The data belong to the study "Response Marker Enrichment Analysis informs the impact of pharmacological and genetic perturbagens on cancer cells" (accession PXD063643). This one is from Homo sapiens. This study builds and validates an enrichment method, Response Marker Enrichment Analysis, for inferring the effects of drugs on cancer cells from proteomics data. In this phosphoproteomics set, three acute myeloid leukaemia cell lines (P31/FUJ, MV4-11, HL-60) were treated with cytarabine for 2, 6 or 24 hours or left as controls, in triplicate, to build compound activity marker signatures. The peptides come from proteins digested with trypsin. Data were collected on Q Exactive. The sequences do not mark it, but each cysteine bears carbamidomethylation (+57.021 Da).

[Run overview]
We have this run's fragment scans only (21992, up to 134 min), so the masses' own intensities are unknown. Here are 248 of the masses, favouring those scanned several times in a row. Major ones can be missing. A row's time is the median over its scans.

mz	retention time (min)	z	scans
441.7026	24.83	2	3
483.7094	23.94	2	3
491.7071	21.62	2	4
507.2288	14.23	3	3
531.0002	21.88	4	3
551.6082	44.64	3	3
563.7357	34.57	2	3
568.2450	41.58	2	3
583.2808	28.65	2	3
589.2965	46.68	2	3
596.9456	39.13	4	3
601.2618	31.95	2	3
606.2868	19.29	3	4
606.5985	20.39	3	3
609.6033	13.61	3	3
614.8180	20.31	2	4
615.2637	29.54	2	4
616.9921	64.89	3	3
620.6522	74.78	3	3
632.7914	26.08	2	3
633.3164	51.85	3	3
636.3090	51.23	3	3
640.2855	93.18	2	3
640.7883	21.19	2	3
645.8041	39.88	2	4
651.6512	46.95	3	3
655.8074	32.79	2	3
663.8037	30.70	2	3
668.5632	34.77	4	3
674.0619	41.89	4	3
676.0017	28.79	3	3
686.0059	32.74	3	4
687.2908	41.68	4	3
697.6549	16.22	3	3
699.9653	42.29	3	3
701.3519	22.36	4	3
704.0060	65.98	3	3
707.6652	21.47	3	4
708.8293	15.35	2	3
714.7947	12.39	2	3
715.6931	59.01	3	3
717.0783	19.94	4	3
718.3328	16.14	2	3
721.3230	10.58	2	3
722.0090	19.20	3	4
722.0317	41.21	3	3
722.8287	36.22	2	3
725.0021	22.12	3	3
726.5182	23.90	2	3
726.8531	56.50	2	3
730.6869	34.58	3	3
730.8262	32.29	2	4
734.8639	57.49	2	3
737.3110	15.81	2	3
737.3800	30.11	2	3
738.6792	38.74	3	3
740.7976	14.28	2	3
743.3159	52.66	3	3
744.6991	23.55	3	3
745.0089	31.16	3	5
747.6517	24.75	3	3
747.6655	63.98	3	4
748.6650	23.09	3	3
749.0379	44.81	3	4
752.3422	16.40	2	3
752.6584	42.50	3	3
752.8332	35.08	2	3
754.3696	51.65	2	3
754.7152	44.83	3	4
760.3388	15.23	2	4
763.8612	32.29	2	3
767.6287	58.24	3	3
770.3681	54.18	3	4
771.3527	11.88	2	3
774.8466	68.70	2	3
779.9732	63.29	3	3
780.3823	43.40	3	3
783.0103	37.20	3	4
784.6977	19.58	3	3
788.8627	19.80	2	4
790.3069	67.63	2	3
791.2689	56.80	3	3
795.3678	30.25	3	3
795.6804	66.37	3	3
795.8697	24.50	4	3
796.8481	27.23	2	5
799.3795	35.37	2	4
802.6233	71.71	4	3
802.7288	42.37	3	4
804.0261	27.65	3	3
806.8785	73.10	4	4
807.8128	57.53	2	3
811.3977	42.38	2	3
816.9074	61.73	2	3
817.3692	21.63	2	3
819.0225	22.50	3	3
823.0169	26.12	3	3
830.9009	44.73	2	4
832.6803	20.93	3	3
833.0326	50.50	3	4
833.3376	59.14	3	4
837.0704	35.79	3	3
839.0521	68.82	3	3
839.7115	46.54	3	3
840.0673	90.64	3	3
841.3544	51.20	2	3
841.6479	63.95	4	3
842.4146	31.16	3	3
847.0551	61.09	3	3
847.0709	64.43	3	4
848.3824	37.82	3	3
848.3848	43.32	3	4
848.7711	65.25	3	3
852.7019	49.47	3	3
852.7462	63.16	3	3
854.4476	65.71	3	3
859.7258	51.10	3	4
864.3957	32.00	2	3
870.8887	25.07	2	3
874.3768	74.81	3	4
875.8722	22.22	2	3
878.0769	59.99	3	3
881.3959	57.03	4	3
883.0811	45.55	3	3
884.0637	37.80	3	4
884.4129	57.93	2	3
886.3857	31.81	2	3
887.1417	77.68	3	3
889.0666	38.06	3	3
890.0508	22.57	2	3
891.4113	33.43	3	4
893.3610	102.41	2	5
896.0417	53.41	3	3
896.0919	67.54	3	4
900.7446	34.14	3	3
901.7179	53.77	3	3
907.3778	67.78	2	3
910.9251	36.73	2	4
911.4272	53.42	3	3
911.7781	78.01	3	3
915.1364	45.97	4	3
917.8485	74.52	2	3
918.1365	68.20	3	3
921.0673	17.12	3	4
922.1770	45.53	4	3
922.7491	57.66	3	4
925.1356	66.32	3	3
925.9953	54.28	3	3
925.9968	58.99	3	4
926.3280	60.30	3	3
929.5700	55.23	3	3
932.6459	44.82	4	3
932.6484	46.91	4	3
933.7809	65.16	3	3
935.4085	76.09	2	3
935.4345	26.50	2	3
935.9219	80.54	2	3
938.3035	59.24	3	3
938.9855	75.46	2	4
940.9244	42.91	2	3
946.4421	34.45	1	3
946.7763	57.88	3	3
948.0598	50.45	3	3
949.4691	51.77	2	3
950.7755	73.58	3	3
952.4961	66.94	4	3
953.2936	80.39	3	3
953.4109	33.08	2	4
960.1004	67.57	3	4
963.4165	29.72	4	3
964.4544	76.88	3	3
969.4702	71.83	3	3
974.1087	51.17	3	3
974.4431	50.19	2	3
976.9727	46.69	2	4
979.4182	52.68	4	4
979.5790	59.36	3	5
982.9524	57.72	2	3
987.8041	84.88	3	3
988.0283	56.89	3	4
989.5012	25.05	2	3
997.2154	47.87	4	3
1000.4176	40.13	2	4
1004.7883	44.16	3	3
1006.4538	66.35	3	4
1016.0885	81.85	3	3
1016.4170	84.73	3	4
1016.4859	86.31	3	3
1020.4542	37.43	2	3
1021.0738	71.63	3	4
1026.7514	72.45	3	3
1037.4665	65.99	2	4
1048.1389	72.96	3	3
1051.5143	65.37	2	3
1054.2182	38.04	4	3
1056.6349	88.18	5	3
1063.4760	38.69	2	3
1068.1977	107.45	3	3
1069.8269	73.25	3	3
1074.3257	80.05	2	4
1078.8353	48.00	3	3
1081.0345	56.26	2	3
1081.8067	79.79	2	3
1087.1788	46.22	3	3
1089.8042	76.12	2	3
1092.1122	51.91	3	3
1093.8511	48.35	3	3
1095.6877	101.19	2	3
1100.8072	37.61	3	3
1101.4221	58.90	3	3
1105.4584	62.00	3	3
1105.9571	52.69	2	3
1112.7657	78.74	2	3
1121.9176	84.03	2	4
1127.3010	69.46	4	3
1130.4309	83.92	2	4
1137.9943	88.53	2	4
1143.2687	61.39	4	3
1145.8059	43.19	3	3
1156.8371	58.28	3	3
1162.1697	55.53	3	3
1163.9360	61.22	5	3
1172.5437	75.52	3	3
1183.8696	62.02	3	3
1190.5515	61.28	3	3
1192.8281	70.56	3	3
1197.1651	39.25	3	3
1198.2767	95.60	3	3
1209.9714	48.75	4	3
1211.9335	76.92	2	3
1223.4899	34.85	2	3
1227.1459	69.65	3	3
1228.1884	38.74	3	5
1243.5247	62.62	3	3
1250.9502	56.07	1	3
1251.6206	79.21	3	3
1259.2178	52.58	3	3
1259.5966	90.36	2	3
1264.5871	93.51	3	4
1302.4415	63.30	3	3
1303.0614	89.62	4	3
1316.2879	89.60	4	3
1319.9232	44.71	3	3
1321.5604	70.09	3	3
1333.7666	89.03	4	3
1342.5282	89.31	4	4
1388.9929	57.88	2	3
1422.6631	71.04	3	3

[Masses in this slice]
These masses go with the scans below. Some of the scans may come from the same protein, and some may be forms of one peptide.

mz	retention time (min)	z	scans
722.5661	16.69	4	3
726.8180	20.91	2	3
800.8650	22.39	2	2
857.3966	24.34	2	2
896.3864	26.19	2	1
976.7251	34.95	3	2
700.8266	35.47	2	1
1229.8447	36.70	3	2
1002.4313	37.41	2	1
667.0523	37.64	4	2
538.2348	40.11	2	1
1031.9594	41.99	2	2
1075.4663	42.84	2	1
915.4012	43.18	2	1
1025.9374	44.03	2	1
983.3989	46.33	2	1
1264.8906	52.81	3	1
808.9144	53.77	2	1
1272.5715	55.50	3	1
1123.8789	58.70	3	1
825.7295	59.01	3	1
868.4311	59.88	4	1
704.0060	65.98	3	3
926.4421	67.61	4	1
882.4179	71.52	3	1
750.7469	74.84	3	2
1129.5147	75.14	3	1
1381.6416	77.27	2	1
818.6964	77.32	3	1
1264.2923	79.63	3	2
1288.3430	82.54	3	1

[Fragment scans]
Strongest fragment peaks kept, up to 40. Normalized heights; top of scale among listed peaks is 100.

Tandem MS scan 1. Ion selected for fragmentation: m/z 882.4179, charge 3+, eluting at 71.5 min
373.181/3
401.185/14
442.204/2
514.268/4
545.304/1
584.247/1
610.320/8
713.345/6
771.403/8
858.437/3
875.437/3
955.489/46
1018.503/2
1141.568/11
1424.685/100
Interpreted peaks:
| m/z | ion |
|---|---|
| 545.304 | y5 |
| 771.403 | y7 +PE |
| 858.437 | y8 +S |
| 955.489 | y9 +P |
| 1141.568 | y10 +W |
| 1424.685 | y13 +PGE |
| 401.185 | b4-H3PO4 |
| 514.268 | b5-H3PO4 |
| 610.320 | int PTSPQV |
First choice: S(+79.97)MSLIPTSPQVPGEWPSPEELGAR (very low, 30%) or SMS(+79.97)LIPTSPQVPGEWPSPEELGAR (very low, 30%) or SMSLIPTS(+79.97)PQVPGEWPSPEELGAR (very low, 25%)
The fragments leave the site open.
Protein: Protein Smaug homolog 2 (SAMD4B, Q5PRF9)

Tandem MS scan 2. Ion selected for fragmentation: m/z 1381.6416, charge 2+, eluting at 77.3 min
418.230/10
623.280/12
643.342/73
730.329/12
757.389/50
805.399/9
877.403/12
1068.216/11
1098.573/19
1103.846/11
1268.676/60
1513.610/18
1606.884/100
Interpreted peaks:
| m/z | ion |
|---|---|
| 418.230 | y4 |
| 643.342 | y6 +PQ |
| 757.389 | y7 +N |
| 1098.573 | y10 +EIV |
| 1268.676 | y12 +GL |
| 1606.884 | y15 +PLQ |
| 730.329 | b9-H3PO4 |
| 877.403 | b10-H3PO4 |
First choice: S(+79.97)SGTASSVAFT(+79.97)PLQGLEIVNPQAAEK (very low, 20%) or SSGTAS(+79.97)SVAFT(+79.97)PLQGLEIVNPQAAEK (very low, 20%) or SS(+79.97)GTASSVAFT(+79.97)PLQGLEIVNPQAAEK (very low, 20%) or SSGTASS(+79.97)VAFT(+79.97)PLQGLEIVNPQAAEK (very low, 15%)
The fragments leave the site open.
Protein: U4/U6 small nuclear ribonucleoprotein Prp31 (PRPF31, Q8WWY3), if the peptide is right

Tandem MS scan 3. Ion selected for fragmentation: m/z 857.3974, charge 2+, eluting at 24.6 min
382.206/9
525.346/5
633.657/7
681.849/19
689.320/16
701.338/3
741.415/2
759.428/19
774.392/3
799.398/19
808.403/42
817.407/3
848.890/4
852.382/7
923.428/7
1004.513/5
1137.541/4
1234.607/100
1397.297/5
Interpreted peaks:
| m/z | ion |
|---|---|
| 689.320 | y6 |
| 852.382 | y7 +Y |
| 923.428 | y8 +A |
| 1137.541 | y10 +TL |
| 1234.607 | y11 +P |
| 681.849 | y12++ +K |
| 382.206 | b4-H3PO4 |
| 808.403 | prec-H3PO4++ |
| 848.890 | prec-NH3++ |
First choice: S(+79.97)PSKPTLAYPESNSR (fairly high, 85%) or SPS(+79.97)KPTLAYPESNSR (very low, 5%)
The fragments leave the site open.
Protein: Centrosomal protein of 57 kDa (CEP57, Q86XR8)

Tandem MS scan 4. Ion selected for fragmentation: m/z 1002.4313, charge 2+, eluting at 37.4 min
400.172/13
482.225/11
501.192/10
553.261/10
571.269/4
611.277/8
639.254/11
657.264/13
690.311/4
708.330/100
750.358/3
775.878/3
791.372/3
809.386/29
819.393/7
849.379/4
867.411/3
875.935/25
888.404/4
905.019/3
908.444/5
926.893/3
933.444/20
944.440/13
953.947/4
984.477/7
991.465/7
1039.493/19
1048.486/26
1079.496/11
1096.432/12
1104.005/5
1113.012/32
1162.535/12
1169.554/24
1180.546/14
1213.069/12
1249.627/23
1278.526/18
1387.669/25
Interpreted peaks:
| m/z | ion |
|---|---|
| 611.277 | y6 |
| 708.330 | y7 +P |
| 809.386 | y8 +T |
| 908.444 | y9 +V |
| 1039.493 | y10 +M |
| 1249.627 | y12 +PL |
| 1096.432 | b9 |
| 690.311 | y7-H2O |
| 791.372 | y8-H2O |
| 657.264 | b6-H3PO4 |
| 867.411 | b8-H3PO4 |
| 1278.526 | b11-H2O |
| 775.878 | b15-H3PO4++ |
| 482.225 | int PPSAE |
| 553.261 | int PPSAEA |
First choice: FHDTSS(+79.97)PLMVTPPSAEAH (medium, 70%) or FHDTS(+79.97)SPLMVTPPSAEAH (very low, 10%) or FHDT(+79.97)SSPLMVTPPSAEAH (very low, 10%)
The fragments leave the site open.
Protein: Epidermal growth factor receptor substrate 15-like 1 (EPS15L1, Q9UBC2)

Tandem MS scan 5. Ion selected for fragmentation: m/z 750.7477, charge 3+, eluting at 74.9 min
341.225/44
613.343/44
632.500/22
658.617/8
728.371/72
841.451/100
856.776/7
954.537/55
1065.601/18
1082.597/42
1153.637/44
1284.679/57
Interpreted peaks:
| m/z | ion |
|---|---|
| 613.343 | y5 |
| 728.371 | y6 +D |
| 841.451 | y7 +L |
| 954.537 | y8 +L |
| 1082.597 | y9 +Q |
| 1153.637 | y10 +A |
| 1284.679 | y11 +M |
First choice: NILVGTTGPIMAQLLDNNLPR (fairly high, 90%)
Protein: Ubiquitin-associated protein 1 (UBAP1, Q9NZ09)

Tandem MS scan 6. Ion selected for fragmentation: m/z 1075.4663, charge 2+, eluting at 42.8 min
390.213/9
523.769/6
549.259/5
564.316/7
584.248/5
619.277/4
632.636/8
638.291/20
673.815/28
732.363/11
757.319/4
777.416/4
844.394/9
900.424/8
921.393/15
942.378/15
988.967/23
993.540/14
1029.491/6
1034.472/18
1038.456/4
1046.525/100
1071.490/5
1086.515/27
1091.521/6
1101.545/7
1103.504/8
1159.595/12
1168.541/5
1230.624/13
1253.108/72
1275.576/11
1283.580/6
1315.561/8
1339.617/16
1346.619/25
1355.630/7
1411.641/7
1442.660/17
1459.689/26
Interpreted peaks:
| m/z | ion |
|---|---|
| 619.277 | y6 |
| 732.363 | y7 +L |
| 1159.595 | y11 |
| 1230.624 | y12 +A |
First choice: S(+79.97)M(+15.99)EVT(+79.97)VPATLNVLNGSDAR (low, 40%) or S(+79.97)M(+15.99)EVT(+79.97)VPALTNVLNGSDAR (very low, 15%)
Two adjacent residues could be the other way round.
Protein: Sodium channel regulatory subunit beta-2 (SCN2B, O60939), if the peptide is right

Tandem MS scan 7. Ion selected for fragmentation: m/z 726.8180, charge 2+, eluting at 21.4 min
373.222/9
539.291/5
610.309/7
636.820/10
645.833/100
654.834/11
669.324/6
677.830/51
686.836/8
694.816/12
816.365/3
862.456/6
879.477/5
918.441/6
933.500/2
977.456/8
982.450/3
Interpreted peaks:
| m/z | ion |
|---|---|
| 373.222 | y3 +PTR |
| 977.456 | y8 |
| 816.365 | b7 |
| 539.291 | y5-H3PO4 |
| 879.477 | y8-H3PO4 |
| 982.450 | b9-H3PO4 |
| 677.830 | prec-H3PO4++ |
| 694.816 | prec-CH4SO++ |
First choice: (+42.01)-M(+15.99)NTAPSRPS(+79.97)PTR (fairly high, 85%)
Protein: Nuclear receptor coactivator 5 (NCOA5, Q9HCD5)

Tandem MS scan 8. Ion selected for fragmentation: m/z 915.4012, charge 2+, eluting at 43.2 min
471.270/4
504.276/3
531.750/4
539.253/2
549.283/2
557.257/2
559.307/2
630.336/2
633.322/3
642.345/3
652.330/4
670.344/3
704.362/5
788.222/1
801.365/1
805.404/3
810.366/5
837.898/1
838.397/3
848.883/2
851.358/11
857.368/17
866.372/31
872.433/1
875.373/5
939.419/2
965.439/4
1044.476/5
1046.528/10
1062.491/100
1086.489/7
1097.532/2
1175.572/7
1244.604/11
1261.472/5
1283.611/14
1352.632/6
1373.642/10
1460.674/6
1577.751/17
Interpreted peaks:
| m/z | ion |
|---|---|
| 504.276 | y4 |
| 633.322 | y5 +E |
| 704.362 | y6 +A |
| 805.404 | y7 +T |
| 965.439 | y8 +C |
| 1062.491 | y9 +P |
| 531.750 | y9++ |
| 1175.572 | y10 +L |
| 1044.476 | y9-H2O |
| 1244.604 | y11-H3PO4 |
| 1373.642 | y12-H3PO4 |
| 1460.674 | y13-H3PO4 |
| 557.257 | b6-H3PO4 |
| 670.344 | b7-H3PO4 |
First choice: LGTSES(+79.97)LPCTAEELSR (fairly high, 95%)
Protein: Serine/threonine-protein kinase D2 (PRKD2, Q9BZL6)

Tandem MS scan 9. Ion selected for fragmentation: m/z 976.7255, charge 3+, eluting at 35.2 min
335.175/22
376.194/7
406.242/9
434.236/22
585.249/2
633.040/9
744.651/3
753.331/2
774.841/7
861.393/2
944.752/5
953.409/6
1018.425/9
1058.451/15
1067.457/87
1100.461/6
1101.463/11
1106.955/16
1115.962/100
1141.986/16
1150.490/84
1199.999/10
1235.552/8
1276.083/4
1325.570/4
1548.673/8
Interpreted peaks:
| m/z | ion |
|---|---|
| 376.194 | y3 +NSR |
| 953.409 | y8 |
| 1100.461 | y9 +F |
| 1548.673 | y13 |
| 774.841 | y13++ |
| 1018.425 | y18++ |
| 1058.451 | y19-NH3++ |
| 1101.463 | y20-H3PO4++ |
| 335.175 | b4-H3PO4 |
| 434.236 | b5-H3PO4 |
| 585.249 | int PPSSTD |
First choice: S(+79.97)PPAVPS(+79.97)PPSSTDHSSHFSNFNDNSR (very low, 30%) or S(+79.97)PPAVPSPPS(+79.97)STDHSSHFSNFNDNSR (very low, 20%) or S(+79.97)PPAVPSPPSS(+79.97)TDHSSHFSNFNDNSR (very low, 20%) or S(+79.97)PPAVPSPPSST(+79.97)DHSSHFSNFNDNSR (very low, 10%)
The fragments leave the site open.
Protein: Probable helicase with zinc finger domain (HELZ, P42694)

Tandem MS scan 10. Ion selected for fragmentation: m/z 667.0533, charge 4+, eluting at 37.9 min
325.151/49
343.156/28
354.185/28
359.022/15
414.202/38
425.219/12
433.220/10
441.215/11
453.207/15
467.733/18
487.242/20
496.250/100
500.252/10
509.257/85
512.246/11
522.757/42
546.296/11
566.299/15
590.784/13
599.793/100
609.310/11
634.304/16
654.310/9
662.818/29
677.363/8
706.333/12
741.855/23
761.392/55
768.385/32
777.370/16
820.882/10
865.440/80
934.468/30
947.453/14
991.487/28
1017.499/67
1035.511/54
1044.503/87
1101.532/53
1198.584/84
Interpreted peaks:
| m/z | ion |
|---|---|
| 546.296 | y5 |
| 761.392 | y8 +GSA |
| 947.453 | y10 +GE |
| 1044.503 | y11 +P |
| 522.757 | y11++ |
| 1101.532 | y12 +G |
| 1198.584 | y13 +P |
| 599.793 | y13++ |
| 343.156 | b4 |
| 414.202 | b5 +A |
| 590.784 | y13-H2O++ |
| 634.304 | y14-H3PO4++ |
| 662.818 | y15-H3PO4++ |
| 706.333 | y16-H3PO4++ |
| 741.855 | y17-H3PO4++ |
| 777.370 | y18-H3PO4++ |
| 820.882 | y19-H3PO4++ |
| 325.151 | b4-H2O |
First choice: (+42.01)-AASAAAASAAAASAASGS(+79.97)PGPGEGSAGGEKR (fairly high, 90%)
Protein: Transcription intermediary factor 1-beta (TRIM28, Q13263)

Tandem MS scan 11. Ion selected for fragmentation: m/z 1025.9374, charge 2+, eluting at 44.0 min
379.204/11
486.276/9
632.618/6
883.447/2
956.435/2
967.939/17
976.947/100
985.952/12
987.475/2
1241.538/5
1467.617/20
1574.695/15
Interpreted peaks:
| m/z | ion |
|---|---|
| 379.204 | y3 +GFR |
| 1241.538 | y12 |
| 1467.617 | y14 +PE |
| 486.276 | b4-H3PO4 |
| 1574.695 | b15-H3PO4 |
| 976.947 | prec-H3PO4++ |
First choice: RFS(+79.97)IPESGQGGTEMDGFR (low, 60%)
Protein: Receptor-interacting serine/threonine-protein kinase 3 (RIPK3, Q9Y572), if the peptide is right

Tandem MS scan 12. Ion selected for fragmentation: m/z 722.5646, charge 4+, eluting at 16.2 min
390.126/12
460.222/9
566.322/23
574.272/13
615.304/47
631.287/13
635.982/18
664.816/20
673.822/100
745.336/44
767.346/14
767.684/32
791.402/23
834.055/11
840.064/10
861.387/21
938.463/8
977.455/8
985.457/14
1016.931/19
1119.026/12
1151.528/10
Interpreted peaks:
| m/z | ion |
|---|---|
| 460.222 | y6 |
| 574.272 | y8 +GG |
| 631.287 | y9 +G |
| 745.336 | y11 +GG |
| 1016.931 | y25++ |
| 767.346 | y28+++ +PGI |
| 767.684 | y28+++ 13C |
First choice: AHT(+79.97)PTPGIYM(+15.99)GRPTHSGGGGGGGGGGGGGGGGR (very low, 25%) or AHTPT(+79.97)PGIYM(+15.99)GRPTHSGGGGGGGGGGGGGGGGR (very low, 20%) or AHTPTPGIYM(+15.99)GRPTHS(+79.97)GGGGGGGGGGGGGGGGR (very low, 10%)
The fragments leave the site open.
Protein: Transformer-2 protein homolog alpha (TRA2A, Q13595), if the peptide is right

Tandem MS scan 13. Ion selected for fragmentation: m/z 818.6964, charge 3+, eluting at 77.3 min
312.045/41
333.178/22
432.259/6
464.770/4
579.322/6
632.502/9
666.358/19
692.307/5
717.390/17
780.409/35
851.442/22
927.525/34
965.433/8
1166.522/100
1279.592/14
Interpreted peaks:
| m/z | ion |
|---|---|
| 432.259 | y4 |
| 579.322 | y5 +F |
| 666.358 | y6 +S |
| 780.409 | y7 +N |
| 851.442 | y8 +A |
| 692.307 | b6 |
| 1166.522 | y11-H3PO4 |
| 1279.592 | y12-H3PO4 |
First choice: LCDFGVSGQLIDS(+79.97)MANSFVGTR (fairly high, 90%)
Protein: Dual specificity mitogen-activated protein kinase kinase 2 (MAP2K2, P36507) (or a close relative)

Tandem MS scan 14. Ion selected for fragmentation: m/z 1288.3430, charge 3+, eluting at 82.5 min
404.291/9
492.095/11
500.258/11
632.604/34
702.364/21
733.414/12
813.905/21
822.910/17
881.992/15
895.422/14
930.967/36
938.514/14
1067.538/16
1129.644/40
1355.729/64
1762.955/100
Interpreted peaks:
| m/z | ion |
|---|---|
| 733.414 | y7 |
| 1129.644 | y11 |
| 1355.729 | y13 +PE |
| 930.967 | y17++ |
| 1067.538 | b11 |
| 1762.955 | y17-H3PO4 |
| 881.992 | y17-H3PO4++ |
| 938.514 | y18-H3PO4++ |
First choice: ESGLLPVGGQEPPAAATSLLLPIQS(+79.97)PEPSVITSSPLTK isolated at M+1 (low, 60%)
Protein: mRNA-decapping enzyme 1B (DCP1B, Q8IZD4), if the peptide is right

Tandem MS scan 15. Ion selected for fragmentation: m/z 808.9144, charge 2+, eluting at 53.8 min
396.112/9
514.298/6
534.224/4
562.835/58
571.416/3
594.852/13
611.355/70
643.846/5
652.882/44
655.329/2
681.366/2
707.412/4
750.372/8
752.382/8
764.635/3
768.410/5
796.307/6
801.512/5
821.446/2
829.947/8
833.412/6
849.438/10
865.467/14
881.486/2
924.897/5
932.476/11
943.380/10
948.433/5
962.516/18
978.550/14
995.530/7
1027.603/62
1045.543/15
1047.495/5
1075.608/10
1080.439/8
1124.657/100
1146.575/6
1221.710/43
Interpreted peaks:
| m/z | ion |
|---|---|
| 571.416 | y5 |
| 801.512 | y7 +TE |
| 1027.603 | y9 +PE |
| 514.298 | y9++ |
| 1124.657 | y10 +P |
| 562.835 | y10++ |
| 1221.710 | y11 +P |
| 611.355 | y11++ |
| 396.112 | b3 +DVT(+79.97) |
| 652.882 | y12-H3PO4++ |
| 948.433 | b9-H3PO4 |
| 1047.495 | b10-H3PO4 |
| 1146.575 | b11-H3PO4 |
| 655.329 | int PETEVV |
First choice: DVT(+79.97)PPPETEVVLIK (high, 99%)
Protein: Microtubule-associated protein 4 (MAP4, P27816)

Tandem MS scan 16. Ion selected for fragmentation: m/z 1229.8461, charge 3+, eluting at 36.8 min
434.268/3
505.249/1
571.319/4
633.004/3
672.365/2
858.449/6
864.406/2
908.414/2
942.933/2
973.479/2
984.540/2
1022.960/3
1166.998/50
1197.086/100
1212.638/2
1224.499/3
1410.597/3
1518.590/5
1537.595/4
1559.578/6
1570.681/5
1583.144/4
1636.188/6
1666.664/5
Interpreted peaks:
| m/z | ion |
|---|---|
| 434.268 | y4 |
| 571.319 | y5 +H |
| 672.365 | y6 +T |
| 858.449 | y7 +W |
| 973.479 | y8 +D |
| 984.540 | b9 |
| 864.406 | b15++ |
First choice: KIALESEGRPEEQMESDNCS(+79.97)GGDDDWTHLSSK (very low, 30%) or KIALESEGRPEEQMES(+79.97)DNCSGGDDDWTHLSSK (very low, 25%)
The fragments leave the site open.
Protein: Sequestosome-1 (SQSTM1, Q13501), if the peptide is right

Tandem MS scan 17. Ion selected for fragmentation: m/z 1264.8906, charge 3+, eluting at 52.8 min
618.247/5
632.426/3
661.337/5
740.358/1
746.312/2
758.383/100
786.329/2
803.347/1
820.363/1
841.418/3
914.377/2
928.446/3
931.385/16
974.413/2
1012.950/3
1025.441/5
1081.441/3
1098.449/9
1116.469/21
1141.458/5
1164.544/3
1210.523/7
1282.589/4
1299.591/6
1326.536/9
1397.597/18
Interpreted peaks:
| m/z | ion |
|---|---|
| 661.337 | y5 |
| 758.383 | y6 +P |
| 1210.523 | y22++ |
| 803.347 | b8 |
| 931.385 | b10 +GA |
| 1116.469 | b12 +GQ |
| 841.418 | y7-H3PO4 |
| 928.446 | y8-H3PO4 |
| 914.377 | b10-NH3 |
| 1098.449 | b12-H2O |
| 618.247 | int PGNAYD |
First choice: GQPGNAYDGAGQPSAAYLSM(+15.99)SQGAVANANST(+79.97)PPPYER isolated at M+2 (low, 45%) or GQPGNAYDGAGQPSAAYLSM(+15.99)SQGAVANANS(+79.97)TPPPYER isolated at M+2 (very low, 10%)
The fragments leave the site open.
Protein: RNA-binding protein 14 (RBM14, Q96PK6), if the peptide is right

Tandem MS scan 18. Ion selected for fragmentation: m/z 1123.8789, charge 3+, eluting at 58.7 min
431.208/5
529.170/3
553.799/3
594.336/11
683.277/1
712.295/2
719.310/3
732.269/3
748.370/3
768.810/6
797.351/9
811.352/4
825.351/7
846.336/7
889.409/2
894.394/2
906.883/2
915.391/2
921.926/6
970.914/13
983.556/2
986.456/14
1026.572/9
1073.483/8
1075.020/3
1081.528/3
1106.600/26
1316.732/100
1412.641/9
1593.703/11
Interpreted peaks:
| m/z | ion |
|---|---|
| 594.336 | y5 |
| 1106.600 | y10 |
| 553.799 | y10++ |
| 1316.732 | y12 +PL |
| 768.810 | b15++ |
| 825.351 | b16++ +L |
| 906.883 | b17++ +Y |
| 970.914 | b18++ +Q |
| 431.208 | b4-H3PO4 |
| 921.926 | b18-H3PO4++ |
First choice: (-17.03)-QHS(+79.97)LPSSEHLGADGGLYQIPLPSSQIPPQPR (low, 50%) or (-17.03)-QHSLPSS(+79.97)EHLGADGGLYQIPLPSSQIPPQPR (very low, 20%) or (-17.03)-QHSLPS(+79.97)SEHLGADGGLYQIPLPSSQIPPQPR (very low, 20%)
The fragments leave the site open.
Protein: NCK-interacting protein with SH3 domain (NCKIPSD, Q9NZQ3)

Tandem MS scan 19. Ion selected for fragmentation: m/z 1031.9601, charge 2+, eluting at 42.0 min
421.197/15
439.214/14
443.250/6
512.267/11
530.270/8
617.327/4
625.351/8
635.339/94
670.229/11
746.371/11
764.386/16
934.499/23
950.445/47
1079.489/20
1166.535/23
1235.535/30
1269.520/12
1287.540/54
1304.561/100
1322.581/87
Interpreted peaks:
| m/z | ion |
|---|---|
| 439.214 | y3 +EYK |
| 635.339 | y5 +PV |
| 764.386 | y6 +E |
| 950.445 | y8 +GE |
| 1079.489 | y9 +E |
| 443.250 | b4 |
| 617.327 | y5-H2O |
| 746.371 | y6-H2O |
| 1235.535 | y11-H3PO4 |
| 1322.581 | y12-H3PO4 |
| 512.267 | b5-H2O |
| 625.351 | b6-H2O |
First choice: LLESSLSS(+79.97)SEGEEPVEYK (medium, 65%) or LLESSLS(+79.97)SSEGEEPVEYK (very low, 25%) or LLESSLSSS(+79.97)EGEEPVEYK (very low, 5%)
The fragments leave the site open.
Protein: Integrin alpha-5 (ITGA5, P08648)

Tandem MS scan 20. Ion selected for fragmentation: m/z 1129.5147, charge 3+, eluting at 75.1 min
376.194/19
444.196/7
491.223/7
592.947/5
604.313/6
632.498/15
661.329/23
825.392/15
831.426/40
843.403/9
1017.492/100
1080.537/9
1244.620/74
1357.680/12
Interpreted peaks:
| m/z | ion |
|---|---|
| 376.194 | y3 +SNR |
| 491.223 | y4 +D |
| 604.313 | y5 +L |
| 661.329 | y6 +G |
| 831.426 | y8 +GL |
| 1017.492 | y10 +GE |
| 1244.620 | y12 +NL |
First choice: NTPSM(+15.99)QALGES(+79.97)PESSSSELLNLGEGLGLDSNR isolated at M+1 (very low, 20%) or NT(+79.97)PSM(+15.99)QALGESPESSSSELLNLGEGLGLDSNR isolated at M+1 (very low, 10%) or NTPS(+79.97)M(+15.99)QALGESPESSSSELLNLGEGLGLDSNR isolated at M+1 (very low, 5%) or NTPSM(+15.99)QALGESPESSSS(+79.97)ELLNLGEGLGLDSNR isolated at M+1 (very low, 5%)
The fragments leave the site open.
Protein: Histone-lysine N-methyltransferase 2A (KMT2A, Q03164), if the peptide is right

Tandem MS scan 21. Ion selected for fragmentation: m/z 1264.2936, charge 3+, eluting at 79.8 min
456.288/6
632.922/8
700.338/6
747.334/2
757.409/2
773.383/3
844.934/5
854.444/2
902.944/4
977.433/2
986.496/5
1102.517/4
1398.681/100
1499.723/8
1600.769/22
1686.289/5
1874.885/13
Interpreted peaks:
| m/z | ion |
|---|---|
| 456.288 | y4 |
| 986.496 | y9 |
| 1398.681 | y13 |
| 1499.723 | y14 +T |
| 1600.769 | y15 +T |
| 977.433 | b9 |
First choice: RPSS(+79.97)VGELASLGQELQAITTATTPSLDSEGQEPALR isolated at M+1 (very low, 20%) or RPS(+79.97)SVGELASLGQELQAITTATTPSLDSEGQEPALR isolated at M+1 (very low, 20%) or RPSSVGELASLGQELQAIT(+79.97)TATTPSLDSEGQEPALR isolated at M+1 (very low, 5%)
The fragments leave the site open.
Protein: WD repeat-containing protein 62 (WDR62, O43379), if the peptide is right

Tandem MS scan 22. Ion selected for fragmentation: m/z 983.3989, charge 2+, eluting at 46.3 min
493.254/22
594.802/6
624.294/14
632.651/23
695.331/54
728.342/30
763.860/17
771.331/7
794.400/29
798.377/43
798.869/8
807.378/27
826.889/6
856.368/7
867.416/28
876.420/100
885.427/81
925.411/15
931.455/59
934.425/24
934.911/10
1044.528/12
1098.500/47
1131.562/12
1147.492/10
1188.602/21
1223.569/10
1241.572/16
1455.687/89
Interpreted peaks:
| m/z | ion |
|---|---|
| 493.254 | y4 |
| 624.294 | y5 +M |
| 695.331 | y6 +A |
| 794.400 | y7 +V |
| 931.455 | y8 +H |
| 1044.528 | y9 +I |
| 1131.562 | y10 +S |
| 1188.602 | y11 +G |
| 594.802 | y11++ |
| 856.368 | y16-H3PO4++ |
| 934.425 | prec-H3PO4++ |
First choice: VGSAS(+79.97)S(+79.97)EGSIHVAMGNFR (very low, 35%) or VGS(+79.97)ASS(+79.97)EGSIHVAMGNFR (very low, 35%) or VGS(+79.97)AS(+79.97)SEGSIHVAMGNFR (very low, 30%)
The fragments leave the site open.
Protein: RAS protein activator like-3 (RASAL3, Q86YV0)

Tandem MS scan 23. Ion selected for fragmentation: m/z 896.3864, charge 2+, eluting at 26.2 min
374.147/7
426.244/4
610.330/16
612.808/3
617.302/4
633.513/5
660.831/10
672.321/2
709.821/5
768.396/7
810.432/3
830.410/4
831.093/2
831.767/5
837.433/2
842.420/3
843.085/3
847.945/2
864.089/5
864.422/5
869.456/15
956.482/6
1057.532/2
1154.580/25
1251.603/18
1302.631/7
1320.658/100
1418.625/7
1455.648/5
Interpreted peaks:
| m/z | ion |
|---|---|
| 426.244 | y4 |
| 610.330 | y6 +PS |
| 768.396 | y8 +GT |
| 869.456 | y9 +T |
| 956.482 | y10 +S |
| 1057.532 | y11 +T |
| 1154.580 | y12 +P |
| 1418.625 | y14 +PS(+79.97) |
| 709.821 | y14++ |
| 374.147 | b3 +NQM |
| 1320.658 | y14-H3PO4 |
| 660.831 | y14-H3PO4++ |
First choice: NQMPS(+79.97)PTSTGTPSPGPR (high, 99%)
Protein: Receptor-interacting serine/threonine-protein kinase 3 (RIPK3, Q9Y572)

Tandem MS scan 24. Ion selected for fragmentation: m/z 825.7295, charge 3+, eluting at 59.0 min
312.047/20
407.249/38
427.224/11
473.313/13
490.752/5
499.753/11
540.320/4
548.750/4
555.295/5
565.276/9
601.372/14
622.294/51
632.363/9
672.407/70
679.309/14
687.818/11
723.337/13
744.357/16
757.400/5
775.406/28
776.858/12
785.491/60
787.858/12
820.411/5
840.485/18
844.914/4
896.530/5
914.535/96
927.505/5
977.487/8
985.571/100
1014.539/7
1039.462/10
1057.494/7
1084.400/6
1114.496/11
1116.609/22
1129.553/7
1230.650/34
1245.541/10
Interpreted peaks:
| m/z | ion |
|---|---|
| 473.313 | y4 |
| 601.372 | y5 +Q |
| 672.407 | y6 +A |
| 785.491 | y7 +L |
| 914.535 | y8 +E |
| 985.571 | y9 +A |
| 1116.609 | y10 +M |
| 1230.650 | y11 +N |
| 1114.496 | b11 |
| 1245.541 | b12 +M |
| 896.530 | y8-H2O |
| 775.406 | b8-H3PO4 |
| 1039.462 | b10-H2O |
| 548.750 | b11-H2O++ |
First choice: VHGLPTTS(+79.97)PSGMNMAELAQQVVK (low, 60%) or VHGLPTT(+79.97)SPSGMNMAELAQQVVK (very low, 15%) or VHGLPT(+79.97)TSPSGMNMAELAQQVVK (very low, 10%)
The fragments leave the site open.
Protein: Transcription factor EB (TFEB, P19484)

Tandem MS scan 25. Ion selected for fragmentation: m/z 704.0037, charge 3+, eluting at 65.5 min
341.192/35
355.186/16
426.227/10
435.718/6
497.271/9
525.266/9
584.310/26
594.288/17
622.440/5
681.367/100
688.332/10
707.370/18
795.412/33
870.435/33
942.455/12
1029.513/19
Interpreted peaks:
| m/z | ion |
|---|---|
| 584.310 | y5 |
| 681.367 | y6 +P |
| 341.192 | y6++ |
| 795.412 | y7 +N |
| 1029.513 | y9 +SF |
| 594.288 | b7-H3PO4 |
| 707.370 | b8-H3PO4 |
| 870.435 | b9-H3PO4 |
| 525.266 | int PAGDAL |
First choice: S(+79.97)LPAGDALYLSFNPPQPSR (fairly high, 90%)
Protein: Rho guanine nucleotide exchange factor 2 (ARHGEF2, Q92974)

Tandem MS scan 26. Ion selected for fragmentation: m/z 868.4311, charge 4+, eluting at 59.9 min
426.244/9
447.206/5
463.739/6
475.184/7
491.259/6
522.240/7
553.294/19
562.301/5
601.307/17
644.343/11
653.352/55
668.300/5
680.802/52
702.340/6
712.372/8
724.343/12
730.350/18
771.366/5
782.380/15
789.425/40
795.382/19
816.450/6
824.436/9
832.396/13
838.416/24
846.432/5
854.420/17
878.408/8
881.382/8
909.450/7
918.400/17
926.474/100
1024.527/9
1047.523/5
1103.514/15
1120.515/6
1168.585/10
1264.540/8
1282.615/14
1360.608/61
Interpreted peaks:
| m/z | ion |
|---|---|
| 601.307 | y5 |
| 730.350 | y6 +E |
| 926.474 | y8 +PV |
| 463.739 | y8++ |
| 1282.615 | y11 +NNQ |
| 854.420 | y15++ |
| 1120.515 | b10 |
| 909.450 | y8-NH3 |
| 491.259 | b5-H3PO4 |
| 562.301 | b11-H3PO4++ |
| 702.340 | b13-H2O++ |
| 724.343 | int PVEFNH |
First choice: S(+79.97)PPVQPHTPVTISLGTAPSLQNNQPVEFNHAI (medium, 70%) or SPPVQPHT(+79.97)PVTISLGTAPSLQNNQPVEFNHAI (very low, 15%)
The fragments leave the site open.
Protein: Paired amphipathic helix protein Sin3a (SIN3A, Q96ST3)

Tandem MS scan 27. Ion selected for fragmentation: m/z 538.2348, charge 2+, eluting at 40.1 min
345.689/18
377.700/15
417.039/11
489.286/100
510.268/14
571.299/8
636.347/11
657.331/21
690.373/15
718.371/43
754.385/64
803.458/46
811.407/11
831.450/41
Interpreted peaks:
| m/z | ion |
|---|---|
| 510.268 | y4 |
| 657.331 | y5 +F |
| 754.385 | y6 +P |
| 377.700 | y6++ |
| 811.407 | y7 +G |
First choice: S(+79.97)PGPFFSTR (high, 99%)
Protein: Regulator of telomere elongation helicase 1 (RTEL1, Q9NZ71)

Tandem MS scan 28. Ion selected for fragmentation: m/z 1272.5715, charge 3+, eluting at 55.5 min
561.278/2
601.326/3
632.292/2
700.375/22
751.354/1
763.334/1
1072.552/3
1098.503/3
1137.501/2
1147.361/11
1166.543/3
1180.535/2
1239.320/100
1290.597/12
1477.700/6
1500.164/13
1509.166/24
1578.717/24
Interpreted peaks:
| m/z | ion |
|---|---|
| 700.375 | y5 |
| 1072.552 | y8 +EKD |
| 561.278 | b4 |
| 763.334 | b6 +SD |
| 1137.501 | b9 +TCL |
| 1166.543 | b19++ |
| 1290.597 | y21-H3PO4++ |
| 1477.700 | y24-H3PO4++ |
| 1578.717 | y26-H3PO4++ |
| 1509.166 | b25-H3PO4++ |
First choice: LYFHSDTCLPLRPQEMEVDS(+79.97)EDEKDPEWLR isolated at M+1 (low, 60%)
Protein: Polycomb protein SUZ12 (SUZ12, Q15022), if the peptide is right

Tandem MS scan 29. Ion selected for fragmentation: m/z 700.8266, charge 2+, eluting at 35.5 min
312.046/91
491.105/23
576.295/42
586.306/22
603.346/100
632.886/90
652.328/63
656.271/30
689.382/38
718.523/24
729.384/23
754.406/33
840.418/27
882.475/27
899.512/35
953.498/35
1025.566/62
Interpreted peaks:
| m/z | ion |
|---|---|
| 576.295 | y6 |
| 689.382 | y7 +I |
| 899.512 | y9 +PL |
| 1025.566 | y11-H3PO4 |
First choice: NYGS(+79.97)PLISGSTPK (fairly high, 90%)
Protein: Mediator of RNA polymerase II transcription subunit 1 (MED1, Q15648)

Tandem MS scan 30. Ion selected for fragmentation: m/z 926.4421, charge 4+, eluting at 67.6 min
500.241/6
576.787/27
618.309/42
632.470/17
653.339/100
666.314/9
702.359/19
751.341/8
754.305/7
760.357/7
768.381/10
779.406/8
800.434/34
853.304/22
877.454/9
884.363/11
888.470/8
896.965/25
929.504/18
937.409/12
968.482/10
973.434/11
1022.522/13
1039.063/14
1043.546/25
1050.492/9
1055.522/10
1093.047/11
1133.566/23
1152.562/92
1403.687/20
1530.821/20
Interpreted peaks:
| m/z | ion |
|---|---|
| 653.339 | y5 |
| 768.381 | y6 +D |
| 968.482 | y8 +SL |
| 1055.522 | y9 +S |
| 1152.562 | y10 +P |
| 576.787 | y10++ |
| 751.341 | y13++ +PAT(+79.97) |
| 666.314 | b6 |
| 779.406 | b7 +I |
| 1022.522 | b9 +KD |
| 618.309 | y11-H3PO4++ |
| 1403.687 | y13-H3PO4 |
| 702.359 | y13-H3PO4++ |
| 1133.566 | b10-H2O |
| 896.965 | b17-H3PO4++ |
| 1093.047 | b20-NH3++ |
First choice: ESQLAHIKDEPPPLS(+79.97)PAPLTPAT(+79.97)PSSLDPFFSR (fairly high, 85%)
Protein: E3 ubiquitin-protein ligase HUWE1 (HUWE1, Q7Z6Z7)

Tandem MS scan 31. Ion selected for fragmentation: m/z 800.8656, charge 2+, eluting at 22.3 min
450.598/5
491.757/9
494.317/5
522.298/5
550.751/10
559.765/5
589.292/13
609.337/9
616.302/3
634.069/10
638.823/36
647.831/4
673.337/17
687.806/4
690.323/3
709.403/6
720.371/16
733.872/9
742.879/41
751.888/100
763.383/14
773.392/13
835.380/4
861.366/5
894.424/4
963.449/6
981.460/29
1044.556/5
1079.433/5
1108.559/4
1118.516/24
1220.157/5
Interpreted peaks:
| m/z | ion |
|---|---|
| 861.366 | y7 |
| 1079.433 | y9 +SM |
| 522.298 | b5 |
| 609.337 | b6 +S |
| 763.383 | y7-H3PO4 |
| 894.424 | y8-H3PO4 |
| 981.460 | y9-H3PO4 |
| 1118.516 | y10-H3PO4 |
| 559.765 | y10-H3PO4++ |
| 616.302 | b12-H3PO4++ |
| 751.888 | prec-H3PO4++ |
First choice: ASLLHSMPTHSS(+79.97)PR (low, 60%) or ASLLHSMPTHS(+79.97)SPR (very low, 15%) or ASLLHSMPT(+79.97)HSSPR (very low, 10%)
The fragments leave the site open.
Protein: CLIP-associating protein 2 (CLASP2, O75122)

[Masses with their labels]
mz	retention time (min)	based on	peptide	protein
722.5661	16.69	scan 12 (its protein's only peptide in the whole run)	AHT(+79.97)PTPGIYM(+15.99)GRPTHSGGGGGGGGGGGGGGGGR (only a guess)	TRA2A, if the peptide is right (rests on one peptide)
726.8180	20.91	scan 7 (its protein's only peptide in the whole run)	(+42.01)-M(+15.99)NTAPSRPS(+79.97)PTR	NCOA5 (rests on one peptide)
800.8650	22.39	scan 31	ASLLHSMPTHSS(+79.97)PR (site uncertain)	CLASP2
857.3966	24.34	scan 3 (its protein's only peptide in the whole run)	S(+79.97)PSKPTLAYPESNSR (site uncertain)	CEP57 (rests on one peptide)
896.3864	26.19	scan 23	NQMPS(+79.97)PTSTGTPSPGPR	RIPK3
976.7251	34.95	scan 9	S(+79.97)PPAVPS(+79.97)PPSSTDHSSHFSNFNDNSR (site uncertain)	HELZ
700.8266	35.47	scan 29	NYGS(+79.97)PLISGSTPK	MED1
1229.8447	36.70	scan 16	KIALESEGRPEEQMESDNCS(+79.97)GGDDDWTHLSSK (only a guess)	SQSTM1, if the peptide is right
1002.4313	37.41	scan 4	FHDTSS(+79.97)PLMVTPPSAEAH (site uncertain)	EPS15L1
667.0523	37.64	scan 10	(+42.01)-AASAAAASAAAASAASGS(+79.97)PGPGEGSAGGEKR	TRIM28
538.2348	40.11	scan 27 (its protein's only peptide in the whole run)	S(+79.97)PGPFFSTR	RTEL1 (rests on one peptide)
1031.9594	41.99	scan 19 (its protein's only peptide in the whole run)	LLESSLSS(+79.97)SEGEEPVEYK (site uncertain)	ITGA5 (rests on one peptide)
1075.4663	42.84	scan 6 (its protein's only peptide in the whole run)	S(+79.97)M(+15.99)EVT(+79.97)VPATLNVLNGSDAR (only a guess)	SCN2B, if the peptide is right (rests on one peptide)
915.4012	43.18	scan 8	LGTSES(+79.97)LPCTAEELSR	PRKD2
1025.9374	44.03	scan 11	RFS(+79.97)IPESGQGGTEMDGFR (uncertain)	RIPK3, if the peptide is right
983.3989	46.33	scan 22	VGSAS(+79.97)S(+79.97)EGSIHVAMGNFR (site uncertain)	RASAL3
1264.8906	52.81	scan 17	GQPGNAYDGAGQPSAAYLSM(+15.99)SQGAVANANST(+79.97)PPPYER isolated at M+2 (only a guess)	RBM14, if the peptide is right
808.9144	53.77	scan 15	DVT(+79.97)PPPETEVVLIK	MAP4
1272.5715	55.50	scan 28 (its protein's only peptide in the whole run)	LYFHSDTCLPLRPQEMEVDS(+79.97)EDEKDPEWLR isolated at M+1 (uncertain)	SUZ12, if the peptide is right (rests on one peptide)
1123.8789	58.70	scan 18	(-17.03)-QHS(+79.97)LPSSEHLGADGGLYQIPLPSSQIPPQPR (site uncertain)	NCKIPSD
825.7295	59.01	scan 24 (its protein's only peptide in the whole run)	VHGLPTTS(+79.97)PSGMNMAELAQQVVK (site uncertain)	TFEB (rests on one peptide)
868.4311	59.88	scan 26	S(+79.97)PPVQPHTPVTISLGTAPSLQNNQPVEFNHAI (site uncertain)	SIN3A
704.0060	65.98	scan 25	S(+79.97)LPAGDALYLSFNPPQPSR	ARHGEF2
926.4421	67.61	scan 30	ESQLAHIKDEPPPLS(+79.97)PAPLTPAT(+79.97)PSSLDPFFSR	HUWE1
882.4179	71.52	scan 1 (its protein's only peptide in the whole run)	S(+79.97)MSLIPTSPQVPGEWPSPEELGAR (site uncertain)	SAMD4B (rests on one peptide)
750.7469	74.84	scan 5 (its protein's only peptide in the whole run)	NILVGTTGPIMAQLLDNNLPR	UBAP1 (rests on one peptide)
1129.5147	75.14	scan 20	NTPSM(+15.99)QALGES(+79.97)PESSSSELLNLGEGLGLDSNR isolated at M+1 (only a guess)	KMT2A, if the peptide is right
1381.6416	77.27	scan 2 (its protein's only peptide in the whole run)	S(+79.97)SGTASSVAFT(+79.97)PLQGLEIVNPQAAEK (only a guess)	PRPF31, if the peptide is right (rests on one peptide)
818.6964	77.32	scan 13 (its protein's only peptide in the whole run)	LCDFGVSGQLIDS(+79.97)MANSFVGTR	MAP2K2 (or a close relative) (rests on one peptide)
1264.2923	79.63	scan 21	RPSS(+79.97)VGELASLGQELQAITTATTPSLDSEGQEPALR isolated at M+1 (only a guess)	WDR62, if the peptide is right
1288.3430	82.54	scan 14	ESGLLPVGGQEPPAAATSLLLPIQS(+79.97)PEPSVITSSPLTK isolated at M+1 (uncertain)	DCP1B, if the peptide is right